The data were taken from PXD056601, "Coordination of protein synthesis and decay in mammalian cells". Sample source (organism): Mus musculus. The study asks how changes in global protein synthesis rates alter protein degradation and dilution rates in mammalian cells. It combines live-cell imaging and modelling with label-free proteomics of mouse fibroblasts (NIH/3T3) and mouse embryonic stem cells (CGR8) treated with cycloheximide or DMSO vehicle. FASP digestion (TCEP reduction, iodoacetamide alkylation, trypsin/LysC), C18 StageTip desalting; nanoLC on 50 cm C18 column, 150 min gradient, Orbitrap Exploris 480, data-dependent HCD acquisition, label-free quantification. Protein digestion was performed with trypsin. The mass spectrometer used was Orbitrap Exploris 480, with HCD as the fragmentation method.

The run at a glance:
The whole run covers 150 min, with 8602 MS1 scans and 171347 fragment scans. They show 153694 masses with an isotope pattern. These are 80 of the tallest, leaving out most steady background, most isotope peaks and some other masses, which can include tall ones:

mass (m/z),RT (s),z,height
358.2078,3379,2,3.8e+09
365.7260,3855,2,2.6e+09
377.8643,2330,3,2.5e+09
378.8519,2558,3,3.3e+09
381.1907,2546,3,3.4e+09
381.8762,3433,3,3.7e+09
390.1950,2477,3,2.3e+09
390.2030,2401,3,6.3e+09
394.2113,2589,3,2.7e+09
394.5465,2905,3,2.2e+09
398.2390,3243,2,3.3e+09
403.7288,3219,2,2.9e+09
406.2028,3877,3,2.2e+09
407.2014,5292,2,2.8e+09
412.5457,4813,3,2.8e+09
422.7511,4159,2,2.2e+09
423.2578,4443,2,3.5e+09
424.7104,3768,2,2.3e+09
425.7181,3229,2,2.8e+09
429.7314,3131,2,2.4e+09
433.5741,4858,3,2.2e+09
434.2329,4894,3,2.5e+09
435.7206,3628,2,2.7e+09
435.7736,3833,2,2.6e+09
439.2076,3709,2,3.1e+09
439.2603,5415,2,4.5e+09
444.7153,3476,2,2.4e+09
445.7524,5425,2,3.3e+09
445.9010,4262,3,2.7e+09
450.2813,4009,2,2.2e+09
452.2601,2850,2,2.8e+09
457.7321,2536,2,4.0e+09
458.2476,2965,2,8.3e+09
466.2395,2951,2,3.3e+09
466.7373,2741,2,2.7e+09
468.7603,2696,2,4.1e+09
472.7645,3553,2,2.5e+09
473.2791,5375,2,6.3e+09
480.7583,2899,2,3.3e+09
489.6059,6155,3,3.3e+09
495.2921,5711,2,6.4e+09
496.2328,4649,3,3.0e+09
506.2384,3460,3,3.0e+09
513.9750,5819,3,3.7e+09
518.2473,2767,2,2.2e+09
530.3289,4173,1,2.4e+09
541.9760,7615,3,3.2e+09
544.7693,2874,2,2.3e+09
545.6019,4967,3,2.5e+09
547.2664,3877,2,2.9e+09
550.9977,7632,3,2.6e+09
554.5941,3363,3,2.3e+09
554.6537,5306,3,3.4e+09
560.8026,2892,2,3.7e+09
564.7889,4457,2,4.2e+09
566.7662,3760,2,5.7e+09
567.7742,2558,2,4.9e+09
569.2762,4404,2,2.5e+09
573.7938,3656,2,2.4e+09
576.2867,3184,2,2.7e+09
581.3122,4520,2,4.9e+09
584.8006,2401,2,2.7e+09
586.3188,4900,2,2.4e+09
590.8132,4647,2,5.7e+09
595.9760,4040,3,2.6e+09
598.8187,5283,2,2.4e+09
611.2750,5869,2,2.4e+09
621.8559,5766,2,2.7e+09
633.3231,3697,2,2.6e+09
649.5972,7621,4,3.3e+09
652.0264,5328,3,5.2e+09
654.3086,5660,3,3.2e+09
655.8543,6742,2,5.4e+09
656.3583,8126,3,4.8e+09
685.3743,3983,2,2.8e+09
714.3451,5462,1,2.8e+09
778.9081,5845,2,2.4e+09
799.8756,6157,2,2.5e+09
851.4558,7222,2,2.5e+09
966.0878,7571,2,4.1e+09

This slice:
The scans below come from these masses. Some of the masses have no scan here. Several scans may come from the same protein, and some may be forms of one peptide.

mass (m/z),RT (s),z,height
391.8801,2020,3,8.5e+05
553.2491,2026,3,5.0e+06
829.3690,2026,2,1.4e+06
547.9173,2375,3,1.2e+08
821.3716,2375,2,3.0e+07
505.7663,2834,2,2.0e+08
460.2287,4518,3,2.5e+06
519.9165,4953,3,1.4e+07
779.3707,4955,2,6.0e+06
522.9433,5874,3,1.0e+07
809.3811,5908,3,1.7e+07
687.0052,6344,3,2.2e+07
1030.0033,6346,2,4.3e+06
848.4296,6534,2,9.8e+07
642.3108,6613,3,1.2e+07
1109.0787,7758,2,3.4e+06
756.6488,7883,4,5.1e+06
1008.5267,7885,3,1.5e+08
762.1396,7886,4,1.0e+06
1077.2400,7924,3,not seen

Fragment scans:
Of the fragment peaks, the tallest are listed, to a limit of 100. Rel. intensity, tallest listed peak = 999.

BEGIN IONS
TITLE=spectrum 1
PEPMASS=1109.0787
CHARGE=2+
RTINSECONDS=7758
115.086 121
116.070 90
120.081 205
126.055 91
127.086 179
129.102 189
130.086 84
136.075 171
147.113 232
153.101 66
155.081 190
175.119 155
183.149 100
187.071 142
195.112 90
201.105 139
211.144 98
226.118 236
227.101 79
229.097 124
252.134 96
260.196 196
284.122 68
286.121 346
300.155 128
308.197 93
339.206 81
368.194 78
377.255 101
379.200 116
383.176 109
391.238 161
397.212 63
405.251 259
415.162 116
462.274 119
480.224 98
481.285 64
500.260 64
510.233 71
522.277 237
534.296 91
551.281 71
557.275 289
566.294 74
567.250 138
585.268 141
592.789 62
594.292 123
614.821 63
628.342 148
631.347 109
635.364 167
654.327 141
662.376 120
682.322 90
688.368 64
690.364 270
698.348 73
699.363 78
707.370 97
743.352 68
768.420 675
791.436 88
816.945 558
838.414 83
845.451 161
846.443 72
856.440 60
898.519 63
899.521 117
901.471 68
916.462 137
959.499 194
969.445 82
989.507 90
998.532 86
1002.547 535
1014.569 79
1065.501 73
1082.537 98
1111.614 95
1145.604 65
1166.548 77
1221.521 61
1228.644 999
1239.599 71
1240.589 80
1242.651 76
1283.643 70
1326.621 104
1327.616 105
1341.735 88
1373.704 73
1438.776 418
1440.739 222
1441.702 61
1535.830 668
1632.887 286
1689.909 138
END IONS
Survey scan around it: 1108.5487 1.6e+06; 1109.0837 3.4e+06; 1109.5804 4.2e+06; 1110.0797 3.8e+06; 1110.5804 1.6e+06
Peptide matches: {"EGLPMGPPPLPEPNGVIMMLK": "99%"}
Source protein: CDK2-associated and cullin domain-containing protein 1 (Cacul1, Q8R0X2)
Annotation: internal-GP-CO = 127.086, y1-H2O = 129.102, y1-NH3 = 130.086, y1 = 147.113, internal-GP = 155.081, internal-LP-CO = 183.149, b2 = 187.071, internal-PP = 195.112, internal-LP = 211.144, internal-PE = 227.101, internal-GPP = 252.134, y2 = 260.196, internal-PMG = 286.121, b3 = 300.155, internal-PPL = 308.197, internal-PNGV = 368.194, b4-H2O = 379.200, internal-PMGP = 383.176, y3 = 391.238, b4 = 397.212, internal-PPPL = 405.251, internal-PMGPP = 480.224, b5-H2O = 510.233, y4 = 522.277, a6 = 557.275, y10(2+) = 566.294, b6 = 585.268, y11(2+) = 614.821, internal-PPPLPE = 631.347, y5 = 635.364, a7 = 654.327, b7 = 682.322, y14(2+) = 768.420, y15(2+) = 816.945, y16(2+) = 845.451, y18(2+) = 959.499, b10 = 989.507, y9 = 1002.547, y11 = 1228.644, y12 = 1341.735, y13 = 1438.776, y14 = 1535.830, y15 = 1632.887, y16 = 1689.909

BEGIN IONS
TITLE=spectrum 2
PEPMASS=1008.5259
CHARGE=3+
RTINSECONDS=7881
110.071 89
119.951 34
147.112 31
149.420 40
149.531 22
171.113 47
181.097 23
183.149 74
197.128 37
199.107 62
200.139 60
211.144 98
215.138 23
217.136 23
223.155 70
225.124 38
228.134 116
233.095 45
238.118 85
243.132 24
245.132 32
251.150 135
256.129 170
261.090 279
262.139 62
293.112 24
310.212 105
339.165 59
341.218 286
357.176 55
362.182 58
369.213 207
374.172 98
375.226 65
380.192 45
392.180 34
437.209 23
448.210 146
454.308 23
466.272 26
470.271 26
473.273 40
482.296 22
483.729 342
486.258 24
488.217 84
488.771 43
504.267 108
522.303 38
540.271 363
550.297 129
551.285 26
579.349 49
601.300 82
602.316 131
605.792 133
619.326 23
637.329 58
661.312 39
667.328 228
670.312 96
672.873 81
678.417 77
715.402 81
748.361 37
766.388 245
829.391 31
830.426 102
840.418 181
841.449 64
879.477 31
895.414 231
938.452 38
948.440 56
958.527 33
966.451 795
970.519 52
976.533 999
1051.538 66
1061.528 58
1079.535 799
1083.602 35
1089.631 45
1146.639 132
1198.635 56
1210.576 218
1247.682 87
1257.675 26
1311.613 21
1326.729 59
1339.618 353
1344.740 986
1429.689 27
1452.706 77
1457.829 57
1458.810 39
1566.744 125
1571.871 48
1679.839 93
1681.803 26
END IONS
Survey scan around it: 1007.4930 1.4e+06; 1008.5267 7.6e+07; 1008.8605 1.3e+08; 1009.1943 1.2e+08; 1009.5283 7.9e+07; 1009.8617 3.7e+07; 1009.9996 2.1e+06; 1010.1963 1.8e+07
Peptide matches: {"HLEGLSEEAIMELNLPTGIPIVYELDK": "99%"}
Source protein: Phosphoglycerate mutase 1 (Pgam1, Q9DBJ1)
Annotation: Imm-H = 110.071, y1 = 147.112, internal-GL = 171.113, internal-PT-H2O = 181.097, internal-LP-CO = 183.149, internal-PT = 199.107, internal-LN-CO = 200.139, internal-LP = 211.144, internal-LE-CO = 215.138, internal-IM-CO = 217.136, a2 = 223.155, internal-LE-H2O = 225.124, internal-LN = 228.134, internal-ME-CO = 233.095, internal-PTG-H2O = 238.118, internal-LE = 243.132, internal-IM = 245.132, b2 = 251.150, internal-PTG = 256.129, internal-ME = 261.090, y2 = 262.139, internal-YE = 293.112, internal-PIV = 310.212, internal-ELN-H2O = 339.165, internal-LNL = 341.218, internal-ELN = 357.176, b3-H2O = 362.182, internal-LPTG = 369.213, internal-IME = 374.172, y3 = 375.226, b3 = 380.192, internal-VYE = 392.180, b4 = 437.209, b8(2+) = 448.210, internal-PIVY = 473.273, b9(2+) = 483.729, y4-H2O = 486.258, internal-MELN = 488.217, y8(2+) = 488.771, y4 = 504.267, a5 = 522.303, b10(2+) = 540.271, b5 = 550.297, internal-PTGIPI = 579.349, internal-PIVYE = 602.316, b11(2+) = 605.792, b6 = 637.329, b12-H2O(2+) = 661.312, y5 = 667.328, b12(2+) = 670.312, y12(2+) = 672.873, internal-PIVYEL = 715.402, b7-H2O = 748.361, b15(2+) = 840.418, y7 = 879.477, b8 = 895.414, a9 = 938.452, b9-H2O = 948.440, y8-H2O = 958.527, b9 = 966.451, y8 = 976.533, a10 = 1051.538, b10-H2O = 1061.528, b10 = 1079.535, y10 = 1146.639, b11 = 1210.576, y11 = 1247.682, y12-H2O = 1326.729, b12 = 1339.618, y12 = 1344.740, b13 = 1452.706, y13 = 1457.829, b14 = 1566.744, y14 = 1571.871, b15 = 1679.839

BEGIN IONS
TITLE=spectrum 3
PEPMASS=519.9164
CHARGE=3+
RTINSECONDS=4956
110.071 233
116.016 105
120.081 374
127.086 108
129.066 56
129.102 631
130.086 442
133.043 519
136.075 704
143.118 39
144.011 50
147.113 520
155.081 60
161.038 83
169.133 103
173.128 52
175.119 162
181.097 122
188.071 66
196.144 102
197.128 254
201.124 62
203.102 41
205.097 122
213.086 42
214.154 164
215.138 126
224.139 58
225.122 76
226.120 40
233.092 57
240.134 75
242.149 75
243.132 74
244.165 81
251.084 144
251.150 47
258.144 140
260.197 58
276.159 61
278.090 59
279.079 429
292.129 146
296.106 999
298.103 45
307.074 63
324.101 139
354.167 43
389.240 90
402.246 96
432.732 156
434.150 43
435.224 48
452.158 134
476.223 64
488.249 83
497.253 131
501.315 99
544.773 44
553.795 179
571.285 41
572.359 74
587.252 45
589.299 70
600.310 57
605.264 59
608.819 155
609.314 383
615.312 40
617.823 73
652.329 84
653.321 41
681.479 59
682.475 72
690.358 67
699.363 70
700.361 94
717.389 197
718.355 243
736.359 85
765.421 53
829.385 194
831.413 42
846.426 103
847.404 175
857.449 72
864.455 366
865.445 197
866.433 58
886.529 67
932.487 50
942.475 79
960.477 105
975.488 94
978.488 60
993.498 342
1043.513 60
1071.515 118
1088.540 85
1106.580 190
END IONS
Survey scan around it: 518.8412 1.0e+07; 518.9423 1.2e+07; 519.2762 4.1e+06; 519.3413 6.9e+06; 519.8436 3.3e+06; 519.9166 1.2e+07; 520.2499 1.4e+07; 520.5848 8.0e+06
Peptide matches: {"C[+57.0215]YQLEFGRDLEK": "99%"}
Source protein: Annexin A7 (Anxa7, Q07076)
Annotation: Imm-F = 120.081, y1-H2O = 129.102, y1-NH3 = 130.086, a1 = 133.043, Imm-Y = 136.075, y1 = 147.113, internal-FG = 205.097, internal-QL-CO = 214.154, internal-LE-CO = 215.138, internal-LE-H2O = 225.122, internal-QL = 242.149, internal-LE = 243.132, y2-H2O = 258.144, y2 = 276.159, internal-YQ = 292.129, a2 = 296.106, b2 = 324.101, y3 = 389.240, y7(2+) = 432.732, b3-H2O = 434.150, b3 = 452.158, internal-FGRD = 476.223, y8-H2O(2+) = 488.249, y8(2+) = 497.253, y9(2+) = 553.795, y10-H2O(2+) = 608.819, y10-NH3(2+) = 609.314, y10(2+) = 617.823, y6-NH3 = 700.361, y6 = 717.389, y7 = 864.455, y8-H2O = 975.488, y8 = 993.498, y9 = 1106.580

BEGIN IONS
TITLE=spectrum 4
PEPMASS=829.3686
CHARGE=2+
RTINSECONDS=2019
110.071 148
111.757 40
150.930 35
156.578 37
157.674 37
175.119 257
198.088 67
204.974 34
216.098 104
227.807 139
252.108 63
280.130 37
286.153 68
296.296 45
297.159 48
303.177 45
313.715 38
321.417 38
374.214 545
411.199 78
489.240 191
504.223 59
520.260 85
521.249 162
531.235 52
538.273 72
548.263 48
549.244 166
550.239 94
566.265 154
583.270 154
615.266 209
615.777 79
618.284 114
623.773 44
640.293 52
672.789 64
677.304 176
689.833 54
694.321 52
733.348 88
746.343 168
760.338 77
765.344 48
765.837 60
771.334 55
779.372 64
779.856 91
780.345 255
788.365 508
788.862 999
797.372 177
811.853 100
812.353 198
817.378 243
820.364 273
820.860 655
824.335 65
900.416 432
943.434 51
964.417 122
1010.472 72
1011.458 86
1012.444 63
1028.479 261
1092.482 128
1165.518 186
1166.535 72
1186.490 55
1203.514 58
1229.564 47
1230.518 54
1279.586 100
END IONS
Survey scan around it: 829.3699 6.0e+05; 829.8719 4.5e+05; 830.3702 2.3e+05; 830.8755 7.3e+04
Peptide matches: {"QSVNHQM[+15.9949]AQEDAQR": "99%"}
Source protein: Annexin A7 (Anxa7, Q07076)
Annotation: Imm-H = 110.071, y1 = 175.119, b2-H2O = 198.088, b2 = 216.098, internal-NH = 252.108, y2-NH3 = 286.153, b3-H2O = 297.159, y2 = 303.177, y3 = 374.214, b4-H2O = 411.199, y4 = 489.240, a5 = 538.273, b5-H2O = 548.263, b5-NH3 = 549.244, b5 = 566.265, y10-CH4SO(2+) = 583.270, y10(2+) = 615.266, y5 = 618.284, b6-NH3 = 677.304, b6 = 694.321, y6 = 746.343, y13(2+) = 765.344, precursor-CH4SO(2+) = 797.372, y7 = 817.378, precursor-H2O(2+) = 820.364, precursor-NH3(2+) = 820.860, b7-NH3 = 824.335, y8-CH4SO = 900.416, y8 = 964.417, y9-CH4SO = 1028.479, y9 = 1092.482

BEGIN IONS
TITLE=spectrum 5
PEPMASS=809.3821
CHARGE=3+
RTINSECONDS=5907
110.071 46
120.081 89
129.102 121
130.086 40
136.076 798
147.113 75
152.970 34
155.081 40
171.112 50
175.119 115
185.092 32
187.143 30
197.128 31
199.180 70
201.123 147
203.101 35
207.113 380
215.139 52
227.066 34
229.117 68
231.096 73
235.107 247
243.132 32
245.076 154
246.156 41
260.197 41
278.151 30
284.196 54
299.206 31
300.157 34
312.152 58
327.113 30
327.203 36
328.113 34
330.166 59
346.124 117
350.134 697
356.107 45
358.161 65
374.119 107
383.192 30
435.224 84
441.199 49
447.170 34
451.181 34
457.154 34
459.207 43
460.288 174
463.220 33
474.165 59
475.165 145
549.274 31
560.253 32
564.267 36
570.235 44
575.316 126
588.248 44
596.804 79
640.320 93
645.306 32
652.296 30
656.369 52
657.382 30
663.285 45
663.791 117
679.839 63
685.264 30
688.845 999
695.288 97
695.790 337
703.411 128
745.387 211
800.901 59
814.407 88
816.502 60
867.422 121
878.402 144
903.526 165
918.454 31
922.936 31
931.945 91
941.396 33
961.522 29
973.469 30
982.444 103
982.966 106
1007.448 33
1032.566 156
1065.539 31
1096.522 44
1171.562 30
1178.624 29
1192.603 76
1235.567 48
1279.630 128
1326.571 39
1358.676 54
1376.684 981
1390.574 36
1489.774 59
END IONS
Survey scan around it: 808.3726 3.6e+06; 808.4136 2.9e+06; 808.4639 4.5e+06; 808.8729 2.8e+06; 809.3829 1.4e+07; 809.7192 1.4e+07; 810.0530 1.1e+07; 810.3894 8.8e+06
Peptide matches: {"YADLTEDQ[+0.9840]LPSC[+57.0215]ESLKDTIAR": "95%"}
Source protein: Phosphoglycerate mutase 1 (Pgam1, Q9DBJ1)
Annotation: Imm-Y = 136.076, y1 = 175.119, internal-PS = 185.092, internal-LT-CO = 187.143, internal-LT-H2O = 197.128, internal-SL = 201.123, internal-TE-CO = 203.101, a2 = 207.113, internal-LT = 215.139, internal-ED-H2O = 227.066, internal-DL = 229.117, internal-TE = 231.096, b2 = 235.107, internal-Q[+0.9840]L = 243.132, internal-ED = 245.076, y2 = 246.156, internal-ADL = 300.157, internal-TED-H2O = 328.113, internal-DLT = 330.166, internal-TED = 346.124, b3 = 350.134, internal-EDQ[+0.9840]-H2O = 356.107, internal-DQ[+0.9840]L = 358.161, internal-EDQ[+0.9840] = 374.119, a4 = 435.224, internal-DLTE = 459.207, y4 = 460.288, b4 = 463.220, internal-PSC[+57.0215]E = 474.165, internal-TEDQ[+0.9840] = 475.165, b5 = 564.267, y5 = 575.316, y10(2+) = 596.804, y11(2+) = 640.320, y12-H2O(2+) = 679.839, y12(2+) = 688.845, y6 = 703.411, y13(2+) = 745.387, y14-H2O(2+) = 800.901, y15(2+) = 867.422, y8 = 903.526, y16-H2O(2+) = 922.936, y16(2+) = 931.945, y17-H2O(2+) = 973.469, y9 = 1032.566, y19(2+) = 1096.522, y10 = 1192.603, y11 = 1279.630, y12-H2O = 1358.676, y12 = 1376.684, y13 = 1489.774

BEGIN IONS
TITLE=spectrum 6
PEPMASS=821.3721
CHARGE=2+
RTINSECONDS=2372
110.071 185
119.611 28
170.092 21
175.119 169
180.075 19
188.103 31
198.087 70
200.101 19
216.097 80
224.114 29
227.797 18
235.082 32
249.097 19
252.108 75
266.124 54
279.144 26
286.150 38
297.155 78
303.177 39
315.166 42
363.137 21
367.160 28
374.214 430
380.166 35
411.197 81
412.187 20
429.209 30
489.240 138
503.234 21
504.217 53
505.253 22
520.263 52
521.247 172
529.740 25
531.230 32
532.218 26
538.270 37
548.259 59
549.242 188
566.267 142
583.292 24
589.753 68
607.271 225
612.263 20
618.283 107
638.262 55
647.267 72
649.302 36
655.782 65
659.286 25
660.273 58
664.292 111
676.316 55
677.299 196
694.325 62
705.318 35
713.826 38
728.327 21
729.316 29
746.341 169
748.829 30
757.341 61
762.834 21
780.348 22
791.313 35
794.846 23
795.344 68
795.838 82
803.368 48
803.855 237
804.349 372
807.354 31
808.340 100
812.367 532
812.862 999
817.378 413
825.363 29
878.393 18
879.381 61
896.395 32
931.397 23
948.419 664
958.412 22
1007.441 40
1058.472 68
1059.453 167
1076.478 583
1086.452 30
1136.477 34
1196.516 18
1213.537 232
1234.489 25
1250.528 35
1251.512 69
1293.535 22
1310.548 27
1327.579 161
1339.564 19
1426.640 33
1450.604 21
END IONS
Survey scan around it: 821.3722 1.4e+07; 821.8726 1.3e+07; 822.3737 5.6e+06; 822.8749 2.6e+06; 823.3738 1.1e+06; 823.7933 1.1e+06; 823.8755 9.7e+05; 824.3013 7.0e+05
Relative to scan 4, the neutral mass is about 15.99 Da lighter. The peaks in common include that scan's b6, y1, y2, y3, y4, y5, y6 and y7. Shifted by that mass, divided by the ion's charge: that scan's y8 to 948.419, y9 to 1076.478, y10(2+) to 607.271, y13(2+) to 757.341.
Peptide matches: {"QSVNHQMAQEDAQR": "99%"}
Source protein: Annexin A7 (Anxa7, Q07076)
Annotation: Imm-H = 110.071, y1 = 175.119, a2 = 188.103, b2-H2O = 198.087, internal-AQ = 200.101, b2 = 216.097, internal-NH-CO = 224.114, internal-NH = 252.108, internal-HQ = 266.124, y2-NH3 = 286.150, b3-H2O = 297.155, y2 = 303.177, b3 = 315.166, y3 = 374.214, internal-NHQ = 380.166, b4-H2O = 411.197, b4 = 429.209, y4 = 489.240, b9-NH3(2+) = 504.217, y9-H2O(2+) = 529.740, a5 = 538.270, b5-H2O = 548.259, b5-NH3 = 549.242, b5 = 566.267, y10(2+) = 607.271, y5 = 618.283, y11-NH3(2+) = 655.782, y11(2+) = 664.292, b6-H2O = 676.316, b6-NH3 = 677.299, b6 = 694.325, y12-NH3(2+) = 705.318, y12(2+) = 713.826, y6-H2O = 728.327, y6-NH3 = 729.316, y6 = 746.341, y13-NH3(2+) = 748.829, y13(2+) = 757.341, b7-H2O = 807.354, b7-NH3 = 808.340, precursor-H2O(2+) = 812.367, precursor-NH3(2+) = 812.862, y7 = 817.378, b7 = 825.363, b8-H2O = 878.393, b8-NH3 = 879.381, b8 = 896.395, y8-NH3 = 931.397, y8 = 948.419, b9-NH3 = 1007.441, y9-H2O = 1058.472, y9-NH3 = 1059.453, y9 = 1076.478, b10-NH3 = 1136.477, y10-NH3 = 1196.516, y10 = 1213.537, b11-H2O = 1250.528, b11-NH3 = 1251.512, y11-NH3 = 1310.548, y11 = 1327.579, b12 = 1339.564, y12 = 1426.640, b13-NH3 = 1450.604

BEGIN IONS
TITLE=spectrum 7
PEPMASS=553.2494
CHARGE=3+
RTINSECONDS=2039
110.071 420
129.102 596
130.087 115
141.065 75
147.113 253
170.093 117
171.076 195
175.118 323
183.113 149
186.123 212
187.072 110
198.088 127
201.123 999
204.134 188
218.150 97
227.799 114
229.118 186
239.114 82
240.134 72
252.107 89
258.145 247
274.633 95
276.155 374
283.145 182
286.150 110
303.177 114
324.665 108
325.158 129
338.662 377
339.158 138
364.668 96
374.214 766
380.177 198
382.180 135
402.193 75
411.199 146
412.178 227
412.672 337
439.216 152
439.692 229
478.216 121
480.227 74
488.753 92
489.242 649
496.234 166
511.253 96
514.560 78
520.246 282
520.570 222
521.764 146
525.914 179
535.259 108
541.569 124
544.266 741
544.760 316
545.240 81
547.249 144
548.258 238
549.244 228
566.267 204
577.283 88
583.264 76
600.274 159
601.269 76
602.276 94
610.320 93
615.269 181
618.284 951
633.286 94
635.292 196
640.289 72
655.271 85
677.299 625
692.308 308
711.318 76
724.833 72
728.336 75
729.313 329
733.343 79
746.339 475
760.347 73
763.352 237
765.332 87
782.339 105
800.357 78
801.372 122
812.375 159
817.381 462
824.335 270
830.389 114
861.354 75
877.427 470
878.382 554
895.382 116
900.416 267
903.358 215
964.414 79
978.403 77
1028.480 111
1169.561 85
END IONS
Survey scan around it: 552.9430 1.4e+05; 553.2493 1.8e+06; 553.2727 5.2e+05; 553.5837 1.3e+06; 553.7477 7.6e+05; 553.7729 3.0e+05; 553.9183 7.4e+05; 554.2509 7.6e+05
Same neutral mass as scan 4, in a different charge state and at about the same time. Recurring here: scan 4's y2, y3, y4, y5, y6, y7, y8 and y10(2+).
Peptide matches: {"QSVNHQM[+15.9949]AQEDAQR": "99%"}
Source protein: Annexin A7 (Anxa7, Q07076)
Annotation: Imm-H = 110.071, y1 = 175.118, internal-DA = 187.072, b2-H2O = 198.088, internal-NH = 252.107, b5-H2O(2+) = 274.633, y2-NH3 = 286.150, y2 = 303.177, b6-H2O(2+) = 338.662, y6-H2O(2+) = 364.668, y3 = 374.214, b4-H2O = 411.199, b4-NH3 = 412.178, b7-NH3(2+) = 412.672, y4 = 489.242, precursor-H2O(3+) = 547.249, b5-H2O = 548.258, b5-NH3 = 549.244, b5 = 566.267, y5-H2O = 600.274, y10(2+) = 615.269, y5 = 618.284, b6-NH3 = 677.299, y6-H2O = 728.336, y6-NH3 = 729.313, y6 = 746.339, y7-NH3 = 800.357, y7 = 817.381, b7-NH3 = 824.335, y8-CH4SO = 900.416, y8 = 964.414, y9-CH4SO = 1028.480
Likely co-fragmented peptide: DLDQC[+57.0215]RDGK, charge 2, m/z 553.75; its peaks: y1 = 147.113, y2 = 204.134, b2 = 229.118, y5 = 635.292, y6 = 763.352, y7 = 878.382, b7 = 903.358

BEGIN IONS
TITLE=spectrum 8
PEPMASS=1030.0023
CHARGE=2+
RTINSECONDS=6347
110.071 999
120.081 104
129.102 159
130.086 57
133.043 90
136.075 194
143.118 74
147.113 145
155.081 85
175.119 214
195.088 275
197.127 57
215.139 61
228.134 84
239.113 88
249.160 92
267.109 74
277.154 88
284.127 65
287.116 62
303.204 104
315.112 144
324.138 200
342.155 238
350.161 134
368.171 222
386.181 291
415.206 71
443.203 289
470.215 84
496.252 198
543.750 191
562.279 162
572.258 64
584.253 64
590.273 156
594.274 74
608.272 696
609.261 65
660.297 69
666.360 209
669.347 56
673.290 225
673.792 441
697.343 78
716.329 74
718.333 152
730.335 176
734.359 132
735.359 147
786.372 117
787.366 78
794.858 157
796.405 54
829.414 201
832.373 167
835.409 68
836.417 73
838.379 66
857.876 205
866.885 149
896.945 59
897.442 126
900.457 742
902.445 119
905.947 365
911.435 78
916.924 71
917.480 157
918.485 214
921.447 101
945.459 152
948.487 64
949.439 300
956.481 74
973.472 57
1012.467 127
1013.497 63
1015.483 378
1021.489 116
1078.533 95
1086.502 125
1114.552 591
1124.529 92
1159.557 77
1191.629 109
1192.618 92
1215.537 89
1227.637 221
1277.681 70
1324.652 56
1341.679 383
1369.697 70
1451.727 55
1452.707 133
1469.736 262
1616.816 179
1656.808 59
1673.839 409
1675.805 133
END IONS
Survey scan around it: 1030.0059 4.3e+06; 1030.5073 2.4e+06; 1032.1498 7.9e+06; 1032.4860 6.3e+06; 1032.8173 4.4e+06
Peptide matches: {"FTHGFQNIVDAYGIGTYR": "99%"}
Source protein: V-type proton ATPase 116 kDa subunit a 1 (Atp6v0a1, Q9Z1G4)
Annotation: Imm-H = 110.071, Imm-F = 120.081, Imm-Y = 136.075, y1 = 175.119, internal-HG = 195.088, internal-NI = 228.134, internal-TH = 239.113, internal-HGF = 342.155, b3-H2O = 368.171, b3 = 386.181, a4 = 415.206, b4 = 443.203, internal-HGFQ = 470.215, y4 = 496.252, a5 = 562.279, b5-H2O = 572.258, b5 = 590.273, y6 = 666.360, b6 = 718.333, y7 = 829.414, b7 = 832.373, y16-H2O(2+) = 896.945, y16-NH3(2+) = 897.442, y8 = 900.457, y16(2+) = 905.947, b8 = 945.459, y17(2+) = 956.481, y9 = 1015.483, precursor-NH3(2+) = 1021.489, y10 = 1114.552, b10 = 1159.557, y11 = 1227.637, y12-NH3 = 1324.652, y12 = 1341.679, y13-H2O = 1451.727, y13-NH3 = 1452.707, y13 = 1469.736, y14 = 1616.816, y15-NH3 = 1656.808, y15 = 1673.839

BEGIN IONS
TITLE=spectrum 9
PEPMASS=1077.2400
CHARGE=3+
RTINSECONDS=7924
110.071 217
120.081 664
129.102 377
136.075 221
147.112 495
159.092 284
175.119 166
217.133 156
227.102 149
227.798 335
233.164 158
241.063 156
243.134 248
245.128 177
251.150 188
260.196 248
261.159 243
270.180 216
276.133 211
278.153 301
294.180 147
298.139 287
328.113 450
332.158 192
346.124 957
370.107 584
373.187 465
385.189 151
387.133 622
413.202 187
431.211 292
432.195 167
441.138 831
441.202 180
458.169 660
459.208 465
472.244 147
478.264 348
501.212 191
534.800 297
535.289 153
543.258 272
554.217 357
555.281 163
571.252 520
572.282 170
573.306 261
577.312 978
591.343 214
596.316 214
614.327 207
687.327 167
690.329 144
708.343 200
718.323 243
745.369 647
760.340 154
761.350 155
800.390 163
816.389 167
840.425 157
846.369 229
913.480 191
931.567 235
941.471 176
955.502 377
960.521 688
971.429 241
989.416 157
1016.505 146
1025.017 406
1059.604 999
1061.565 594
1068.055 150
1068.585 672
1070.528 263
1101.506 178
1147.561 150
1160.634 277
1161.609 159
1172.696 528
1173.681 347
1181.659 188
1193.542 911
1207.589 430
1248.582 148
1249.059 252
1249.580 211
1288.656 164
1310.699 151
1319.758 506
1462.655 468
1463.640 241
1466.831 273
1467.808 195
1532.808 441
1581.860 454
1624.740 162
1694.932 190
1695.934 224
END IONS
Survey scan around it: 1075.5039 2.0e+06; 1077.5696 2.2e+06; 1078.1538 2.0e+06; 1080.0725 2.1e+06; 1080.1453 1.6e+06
Peptide matches: {"HIYSLMPLLLEAQSTPFQVTPSTMANIVK": "90%"}
Source protein: CDK2-associated and cullin domain-containing protein 1 (Cacul1, Q8R0X2)
Annotation: Imm-H = 110.071, Imm-F = 120.081, y1-H2O = 129.102, Imm-Y = 136.075, y1 = 147.112, b2 = 251.150, b6(2+) = 373.187, y9-NH3(2+) = 472.244, b8(2+) = 478.264, b9(2+) = 534.800, internal-PFQVT = 573.306, b10(2+) = 591.343, b5-H2O = 596.316, b5 = 614.327, b6 = 745.369, b8 = 955.502, y9 = 960.521, y19-NH3(2+) = 1016.505, y19(2+) = 1025.017, y10 = 1061.565, b9 = 1068.585, y11 = 1160.634, b10 = 1181.659, b11 = 1310.699, y14 = 1532.808

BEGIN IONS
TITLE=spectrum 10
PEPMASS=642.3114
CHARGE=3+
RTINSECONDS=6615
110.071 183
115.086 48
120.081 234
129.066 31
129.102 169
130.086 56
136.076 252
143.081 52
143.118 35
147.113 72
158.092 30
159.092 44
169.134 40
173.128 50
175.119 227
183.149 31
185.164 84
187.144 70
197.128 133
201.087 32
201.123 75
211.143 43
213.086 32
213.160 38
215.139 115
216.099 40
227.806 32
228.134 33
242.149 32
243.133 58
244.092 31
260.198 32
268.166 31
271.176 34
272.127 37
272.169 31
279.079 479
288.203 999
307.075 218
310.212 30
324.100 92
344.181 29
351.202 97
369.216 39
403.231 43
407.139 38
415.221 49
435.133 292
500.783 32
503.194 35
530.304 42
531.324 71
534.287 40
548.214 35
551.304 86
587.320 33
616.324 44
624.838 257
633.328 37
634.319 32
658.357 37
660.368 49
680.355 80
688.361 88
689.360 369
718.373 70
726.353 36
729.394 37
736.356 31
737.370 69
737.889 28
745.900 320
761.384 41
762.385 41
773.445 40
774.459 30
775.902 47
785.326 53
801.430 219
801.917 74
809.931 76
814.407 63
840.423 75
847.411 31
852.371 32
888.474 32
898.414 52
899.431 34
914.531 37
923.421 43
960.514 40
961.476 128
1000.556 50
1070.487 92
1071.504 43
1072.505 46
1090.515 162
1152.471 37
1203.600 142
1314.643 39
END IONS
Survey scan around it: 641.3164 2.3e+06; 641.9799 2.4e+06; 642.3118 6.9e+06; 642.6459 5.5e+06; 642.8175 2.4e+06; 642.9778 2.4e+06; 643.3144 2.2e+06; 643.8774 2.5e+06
Peptide matches: {"C[+39.9949]YQLEFGRDLEKDIR": "75%"}
Source protein: Annexin A7 (Anxa7, Q07076), if the peptide is right
Annotation: Imm-F = 120.081, Imm-Y = 136.076, y1-NH3 = 158.092, y1 = 175.119, internal-LE-CO = 215.139, internal-QL = 242.149, internal-LE = 243.133, y2-NH3 = 271.176, a2 = 279.079, y2 = 288.203, b2 = 307.075, y3 = 403.231, a3 = 407.139, b3 = 435.133, y4 = 531.324, b4 = 548.214, y9(2+) = 551.304, y10-NH3(2+) = 616.324, y10(2+) = 624.838, y5 = 660.368, y11-H2O(2+) = 680.355, y11(2+) = 689.360, y12(2+) = 745.900, y6 = 773.445, y13(2+) = 809.931, y7 = 888.474, b9 = 1152.471

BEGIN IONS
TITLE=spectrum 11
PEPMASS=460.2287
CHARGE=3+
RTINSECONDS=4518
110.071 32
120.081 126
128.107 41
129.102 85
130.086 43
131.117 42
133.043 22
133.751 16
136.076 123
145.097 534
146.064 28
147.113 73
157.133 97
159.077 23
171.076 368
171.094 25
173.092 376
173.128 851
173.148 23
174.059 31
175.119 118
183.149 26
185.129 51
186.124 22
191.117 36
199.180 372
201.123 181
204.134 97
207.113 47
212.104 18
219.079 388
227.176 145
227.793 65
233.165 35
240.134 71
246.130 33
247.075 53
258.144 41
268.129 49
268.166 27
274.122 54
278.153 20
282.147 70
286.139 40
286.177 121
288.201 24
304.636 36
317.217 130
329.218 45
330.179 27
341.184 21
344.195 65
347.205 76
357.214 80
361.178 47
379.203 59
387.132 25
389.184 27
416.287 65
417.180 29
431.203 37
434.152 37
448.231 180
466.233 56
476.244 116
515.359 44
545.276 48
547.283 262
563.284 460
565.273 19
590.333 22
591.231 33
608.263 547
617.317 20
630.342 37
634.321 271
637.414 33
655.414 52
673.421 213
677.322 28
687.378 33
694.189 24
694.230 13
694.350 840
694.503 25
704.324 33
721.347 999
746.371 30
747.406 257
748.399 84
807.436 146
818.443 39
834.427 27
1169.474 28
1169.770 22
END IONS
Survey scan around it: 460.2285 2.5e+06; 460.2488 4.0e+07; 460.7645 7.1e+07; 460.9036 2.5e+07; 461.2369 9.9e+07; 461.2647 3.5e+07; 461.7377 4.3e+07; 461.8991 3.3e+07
Peptide matches: not identified
Seems to contain ions of: ILFAEATR, charge 2, m/z 460.77; its peaks: y1 = 175.119, b2 = 227.176, y3 = 347.205, y4 = 476.244, y5 = 547.283, y6 = 694.350, y7 = 807.436

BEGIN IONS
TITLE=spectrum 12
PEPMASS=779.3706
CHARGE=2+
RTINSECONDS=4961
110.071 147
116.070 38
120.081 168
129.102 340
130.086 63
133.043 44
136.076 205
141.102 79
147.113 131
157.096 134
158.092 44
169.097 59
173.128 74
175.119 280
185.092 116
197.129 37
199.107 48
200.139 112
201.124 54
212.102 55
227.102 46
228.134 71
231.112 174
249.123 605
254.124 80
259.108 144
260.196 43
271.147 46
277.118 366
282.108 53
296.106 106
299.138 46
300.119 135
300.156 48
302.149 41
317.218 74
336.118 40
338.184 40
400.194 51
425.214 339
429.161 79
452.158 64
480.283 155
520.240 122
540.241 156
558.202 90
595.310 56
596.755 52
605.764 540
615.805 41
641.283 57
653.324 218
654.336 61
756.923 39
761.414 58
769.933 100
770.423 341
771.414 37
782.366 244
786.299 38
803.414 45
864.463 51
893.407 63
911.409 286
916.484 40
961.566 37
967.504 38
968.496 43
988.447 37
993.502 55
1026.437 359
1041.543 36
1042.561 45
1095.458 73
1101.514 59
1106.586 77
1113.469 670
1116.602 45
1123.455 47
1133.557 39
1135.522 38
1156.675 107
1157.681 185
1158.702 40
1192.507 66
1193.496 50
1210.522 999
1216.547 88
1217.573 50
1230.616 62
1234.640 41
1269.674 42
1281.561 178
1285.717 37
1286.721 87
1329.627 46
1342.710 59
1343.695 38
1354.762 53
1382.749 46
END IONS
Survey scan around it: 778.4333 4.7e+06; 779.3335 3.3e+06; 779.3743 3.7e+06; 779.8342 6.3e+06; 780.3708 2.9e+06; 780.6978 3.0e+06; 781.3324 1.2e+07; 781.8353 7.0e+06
The same neutral mass as scan 3, at another charge and at about the same time. The peaks in common include scan 3's b3, y1, y7, y8 and y9.
Peptide matches: {"C[+57.0215]YQLEFGRDLEK": "90%"}
Source protein: Annexin A7 (Anxa7, Q07076)
Annotation: Imm-F = 120.081, y1-H2O = 129.102, y1-NH3 = 130.086, a1 = 133.043, Imm-Y = 136.076, y1 = 147.113, a2 = 296.106, b3 = 452.158, y7 = 864.463, y8 = 993.502, y9 = 1106.586, y10 = 1234.640
Likely co-fragmented peptide: EFAPSDEELDSYR, charge 2, m/z 779.34; its peaks: y1 = 175.119, b2 = 277.118, y2 = 338.184, y3 = 425.214, y4 = 540.241, y5 = 653.324, y6 = 782.366, y7 = 911.409, y8 = 1026.437, y9 = 1113.469, y10 = 1210.522, y11 = 1281.561

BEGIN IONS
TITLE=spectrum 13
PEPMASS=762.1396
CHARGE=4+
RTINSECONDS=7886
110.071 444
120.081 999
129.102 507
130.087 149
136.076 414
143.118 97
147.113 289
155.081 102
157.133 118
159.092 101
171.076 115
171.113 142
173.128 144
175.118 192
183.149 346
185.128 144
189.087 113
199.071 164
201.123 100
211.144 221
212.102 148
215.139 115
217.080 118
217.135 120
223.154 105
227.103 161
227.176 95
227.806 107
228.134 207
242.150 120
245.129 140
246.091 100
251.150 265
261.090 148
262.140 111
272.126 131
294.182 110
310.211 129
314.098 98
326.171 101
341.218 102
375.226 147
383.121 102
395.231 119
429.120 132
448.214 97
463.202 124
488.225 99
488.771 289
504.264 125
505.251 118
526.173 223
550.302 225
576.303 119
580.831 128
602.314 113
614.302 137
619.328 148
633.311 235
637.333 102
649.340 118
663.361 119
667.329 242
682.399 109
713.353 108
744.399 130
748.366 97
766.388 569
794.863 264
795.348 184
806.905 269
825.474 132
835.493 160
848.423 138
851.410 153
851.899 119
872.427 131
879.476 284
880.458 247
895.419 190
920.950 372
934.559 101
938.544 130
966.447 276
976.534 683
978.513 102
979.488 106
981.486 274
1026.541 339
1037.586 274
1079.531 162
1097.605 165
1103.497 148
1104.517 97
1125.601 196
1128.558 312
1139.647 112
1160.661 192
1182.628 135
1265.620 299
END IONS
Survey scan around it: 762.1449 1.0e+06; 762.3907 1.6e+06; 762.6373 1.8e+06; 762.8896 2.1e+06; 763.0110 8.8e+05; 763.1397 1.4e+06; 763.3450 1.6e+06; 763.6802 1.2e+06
Relative to scan 2, this peptide measures about 21.97 Da heavier. Shared peaks include that scan's y1, y2, y3, y4, y5, y7, y8 and y8(2+). Moved by the same mass, divided by the ion's charge: that scan's b15(2+) to 851.410.
Peptide matches: {"HLEGLSEEAIMELNLPTGIPIVYELDK, carrying a sodium ion in place of a proton (+21.982 Da) at an undetermined site": "90%"}
Source protein: Phosphoglycerate mutase 1 (Pgam1, Q9DBJ1)
Annotation: Imm-H = 110.071, y1-H2O = 129.102, y1-NH3 = 130.087, Imm-Y = 136.076, y1 = 147.113, a2 = 223.154, b2 = 251.150, y2 = 262.140, internal-PIV = 310.211, internal-LNL = 341.218, y3 = 375.226, b8(2+) = 448.214, y8(2+) = 488.771, y4 = 504.264, b5 = 550.302, internal-PIVYE = 602.314, b6-H2O = 619.328, b6 = 637.333, y5 = 667.329, b7-H2O = 748.366, y6 = 766.388, b14(2+) = 794.863, b15(2+) = 851.410, y7 = 879.476, b8 = 895.419, b9 = 966.447, y8 = 976.534, b10 = 1079.531

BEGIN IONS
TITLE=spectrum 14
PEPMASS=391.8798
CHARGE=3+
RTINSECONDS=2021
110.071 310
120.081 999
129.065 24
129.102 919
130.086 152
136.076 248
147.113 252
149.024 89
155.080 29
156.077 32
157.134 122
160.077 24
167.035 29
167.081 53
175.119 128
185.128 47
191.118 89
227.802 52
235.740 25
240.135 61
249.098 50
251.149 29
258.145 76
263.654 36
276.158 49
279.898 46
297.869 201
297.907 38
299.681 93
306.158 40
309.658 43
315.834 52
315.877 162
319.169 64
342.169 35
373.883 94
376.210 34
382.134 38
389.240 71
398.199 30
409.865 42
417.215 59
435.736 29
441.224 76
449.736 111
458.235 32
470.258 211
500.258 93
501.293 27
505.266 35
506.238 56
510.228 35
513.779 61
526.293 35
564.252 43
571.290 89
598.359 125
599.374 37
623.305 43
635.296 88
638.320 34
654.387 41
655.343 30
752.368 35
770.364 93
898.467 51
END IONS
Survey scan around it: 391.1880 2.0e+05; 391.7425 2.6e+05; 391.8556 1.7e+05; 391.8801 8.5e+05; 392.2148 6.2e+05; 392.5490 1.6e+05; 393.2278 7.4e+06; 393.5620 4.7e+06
Peptide matches: {"FKKDEHLEK": "99%"}
Source protein: Histone-lysine N-methyltransferase KMT5B (Kmt5b, Q3U8K7)
Annotation: Imm-H = 110.071, Imm-F = 120.081, y1-H2O = 129.102, y1-NH3 = 130.086, y1 = 147.113, b4-H2O(2+) = 251.149, y2-H2O = 258.145, y4(2+) = 263.654, y2 = 276.158, y5-H2O(2+) = 319.169, internal-DEH = 382.134, y3 = 389.240, b7-NH3(2+) = 441.224, b7(2+) = 449.736, b8-H2O(2+) = 505.266, internal-KDEH = 510.228, y8(2+) = 513.779, y4 = 526.293, y5-NH3 = 638.320, y5 = 655.343, y6-H2O = 752.368, y6 = 770.364, b7 = 898.467

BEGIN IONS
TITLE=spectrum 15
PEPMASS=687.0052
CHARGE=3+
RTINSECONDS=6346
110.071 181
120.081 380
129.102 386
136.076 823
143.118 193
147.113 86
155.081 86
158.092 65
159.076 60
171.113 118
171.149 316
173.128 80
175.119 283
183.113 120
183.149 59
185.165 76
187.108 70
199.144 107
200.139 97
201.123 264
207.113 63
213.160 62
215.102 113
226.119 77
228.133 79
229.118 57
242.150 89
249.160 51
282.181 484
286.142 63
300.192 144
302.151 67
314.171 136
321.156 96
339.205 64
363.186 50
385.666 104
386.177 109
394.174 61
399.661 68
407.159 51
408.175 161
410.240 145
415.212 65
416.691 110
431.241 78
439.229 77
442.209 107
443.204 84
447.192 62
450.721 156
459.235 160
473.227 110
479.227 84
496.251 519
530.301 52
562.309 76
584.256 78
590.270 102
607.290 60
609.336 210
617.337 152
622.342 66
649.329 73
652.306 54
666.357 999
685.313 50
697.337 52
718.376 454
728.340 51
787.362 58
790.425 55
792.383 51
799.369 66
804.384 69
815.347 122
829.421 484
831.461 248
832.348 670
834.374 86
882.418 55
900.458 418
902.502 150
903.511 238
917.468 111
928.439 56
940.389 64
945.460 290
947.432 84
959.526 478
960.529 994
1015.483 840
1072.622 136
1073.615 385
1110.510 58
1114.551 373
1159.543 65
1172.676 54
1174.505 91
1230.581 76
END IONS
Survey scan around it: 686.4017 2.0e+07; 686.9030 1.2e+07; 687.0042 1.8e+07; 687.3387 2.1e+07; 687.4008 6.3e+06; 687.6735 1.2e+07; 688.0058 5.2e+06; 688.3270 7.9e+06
Same neutral mass as scan 8, in a different charge state and at about the same time. Recurring here: scan 8's b10, y1, y4, y6, y7, y8, y9 and y10.
Peptide matches: {"FTHGFQNIVDAYGIGTYR": "99%"}
Source protein: V-type proton ATPase 116 kDa subunit a 1 (Atp6v0a1, Q9Z1G4)
Annotation: Imm-H = 110.071, Imm-F = 120.081, Imm-Y = 136.076, internal-GI-CO = 143.118, y1-NH3 = 158.092, internal-GT = 159.076, internal-GI = 171.113, y1 = 175.119, internal-IV-CO = 185.165, internal-VD-CO = 187.108, internal-NI-CO = 200.139, internal-IV = 213.160, internal-VD = 215.102, internal-NI = 228.133, internal-VDA = 286.142, y2-NH3 = 321.156, b3 = 386.177, b7-NH3(2+) = 408.175, y7(2+) = 415.212, b7(2+) = 416.691, y3 = 439.229, b4 = 443.204, b8(2+) = 473.227, y4-NH3 = 479.227, y4 = 496.251, b5 = 590.270, b11-NH3(2+) = 607.290, y5 = 609.336, y6-NH3 = 649.329, y6 = 666.357, b12(2+) = 697.337, b7-NH3 = 815.347, y7 = 829.421, y8 = 900.458, a8 = 917.468, b8-NH3 = 928.439, b8 = 945.460, y9 = 1015.483, y10 = 1114.551, b10 = 1159.543, b11 = 1230.581
Likely co-fragmented peptide: LSVLGAITSVQQR, charge 2, m/z 686.40; its peaks: b2 = 201.123, b3 = 300.192, y4 = 530.301, y5 = 617.337, y7 = 831.461, y8 = 902.502, y9 = 959.526

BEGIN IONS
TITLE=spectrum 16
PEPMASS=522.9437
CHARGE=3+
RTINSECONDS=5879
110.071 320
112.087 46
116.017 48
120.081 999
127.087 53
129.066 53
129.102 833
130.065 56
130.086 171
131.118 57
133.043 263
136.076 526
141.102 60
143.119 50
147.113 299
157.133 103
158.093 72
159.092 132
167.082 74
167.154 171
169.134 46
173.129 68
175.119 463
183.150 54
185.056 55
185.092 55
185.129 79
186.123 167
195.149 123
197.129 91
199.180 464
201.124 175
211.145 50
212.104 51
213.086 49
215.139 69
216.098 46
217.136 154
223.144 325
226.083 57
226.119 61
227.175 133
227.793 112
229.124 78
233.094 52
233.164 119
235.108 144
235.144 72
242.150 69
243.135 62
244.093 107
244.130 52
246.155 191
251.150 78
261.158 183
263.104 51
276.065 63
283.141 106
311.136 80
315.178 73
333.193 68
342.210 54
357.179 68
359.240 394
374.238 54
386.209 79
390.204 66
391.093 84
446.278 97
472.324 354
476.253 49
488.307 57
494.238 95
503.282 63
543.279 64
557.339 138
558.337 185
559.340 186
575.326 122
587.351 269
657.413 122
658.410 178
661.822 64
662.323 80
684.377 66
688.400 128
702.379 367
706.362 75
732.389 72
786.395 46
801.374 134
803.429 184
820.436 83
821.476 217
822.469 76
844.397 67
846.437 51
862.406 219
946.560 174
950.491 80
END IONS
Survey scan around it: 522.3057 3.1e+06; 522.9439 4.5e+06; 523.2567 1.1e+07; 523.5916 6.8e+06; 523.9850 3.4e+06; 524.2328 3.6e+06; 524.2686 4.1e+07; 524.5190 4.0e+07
Peptide matches: unassigned
Seems to contain ions of: GKFLEMC[+57.0215]DDLLAR, charge 3, m/z 523.26; its peaks: y1 = 175.119, b2 = 186.123, y2 = 246.155, b3 = 333.193, y3 = 359.240, b4 = 446.278, y4 = 472.324, y5 = 587.351, y6 = 702.379, b6 = 706.362, y7 = 862.406

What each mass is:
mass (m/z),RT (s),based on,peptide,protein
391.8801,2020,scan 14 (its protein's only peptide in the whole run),FKKDEHLEK,Kmt5b (rests on one peptide)
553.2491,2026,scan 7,QSVNHQM[+15.9949]AQEDAQR,Anxa7
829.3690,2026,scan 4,QSVNHQM[+15.9949]AQEDAQR,Anxa7
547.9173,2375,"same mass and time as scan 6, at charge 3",QSVNHQMAQEDAQR,Anxa7
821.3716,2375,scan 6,QSVNHQMAQEDAQR,Anxa7
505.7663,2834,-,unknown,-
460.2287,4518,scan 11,unknown,-
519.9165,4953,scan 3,C[+57.0215]YQLEFGRDLEK,Anxa7
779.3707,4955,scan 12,C[+57.0215]YQLEFGRDLEK,Anxa7
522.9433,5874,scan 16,unknown,-
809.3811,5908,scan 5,YADLTEDQ[+0.9840]LPSC[+57.0215]ESLKDTIAR,Pgam1
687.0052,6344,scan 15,FTHGFQNIVDAYGIGTYR,Atp6v0a1
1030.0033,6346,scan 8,FTHGFQNIVDAYGIGTYR,Atp6v0a1
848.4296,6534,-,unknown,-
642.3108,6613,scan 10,C[+39.9949]YQLEFGRDLEKDIR (uncertain),"Anxa7, if the peptide is right"
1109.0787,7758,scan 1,EGLPMGPPPLPEPNGVIMMLK,Cacul1
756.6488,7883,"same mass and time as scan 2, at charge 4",HLEGLSEEAIMELNLPTGIPIVYELDK,Pgam1
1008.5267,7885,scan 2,HLEGLSEEAIMELNLPTGIPIVYELDK,Pgam1
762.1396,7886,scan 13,"HLEGLSEEAIMELNLPTGIPIVYELDK plus a sodium ion in place of a proton (+21.982 Da), site not determined",Pgam1
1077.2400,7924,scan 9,HIYSLMPLLLEAQSTPFQVTPSTMANIVK,Cacul1

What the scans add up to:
- Scans 1 and 9: 2 peptides of CDK2-associated and cullin domain-containing protein 1 (Cacul1, Q8R0X2). These scans cover residues 80-100 and 268-296 of its 377 residues.
- Scans 2, 5 and 13: 2 peptides of Phosphoglycerate mutase 1 (Pgam1, Q9DBJ1). These scans cover residues 142-162 and 196-222 of its 254 residues.
- Scans 3, 4, 6, 7 and 12: 2 peptides of Annexin A7 (Anxa7, Q07076). These scans cover residues 273-284 and 310-323 of its 463 residues. Scan 10 may belong here too.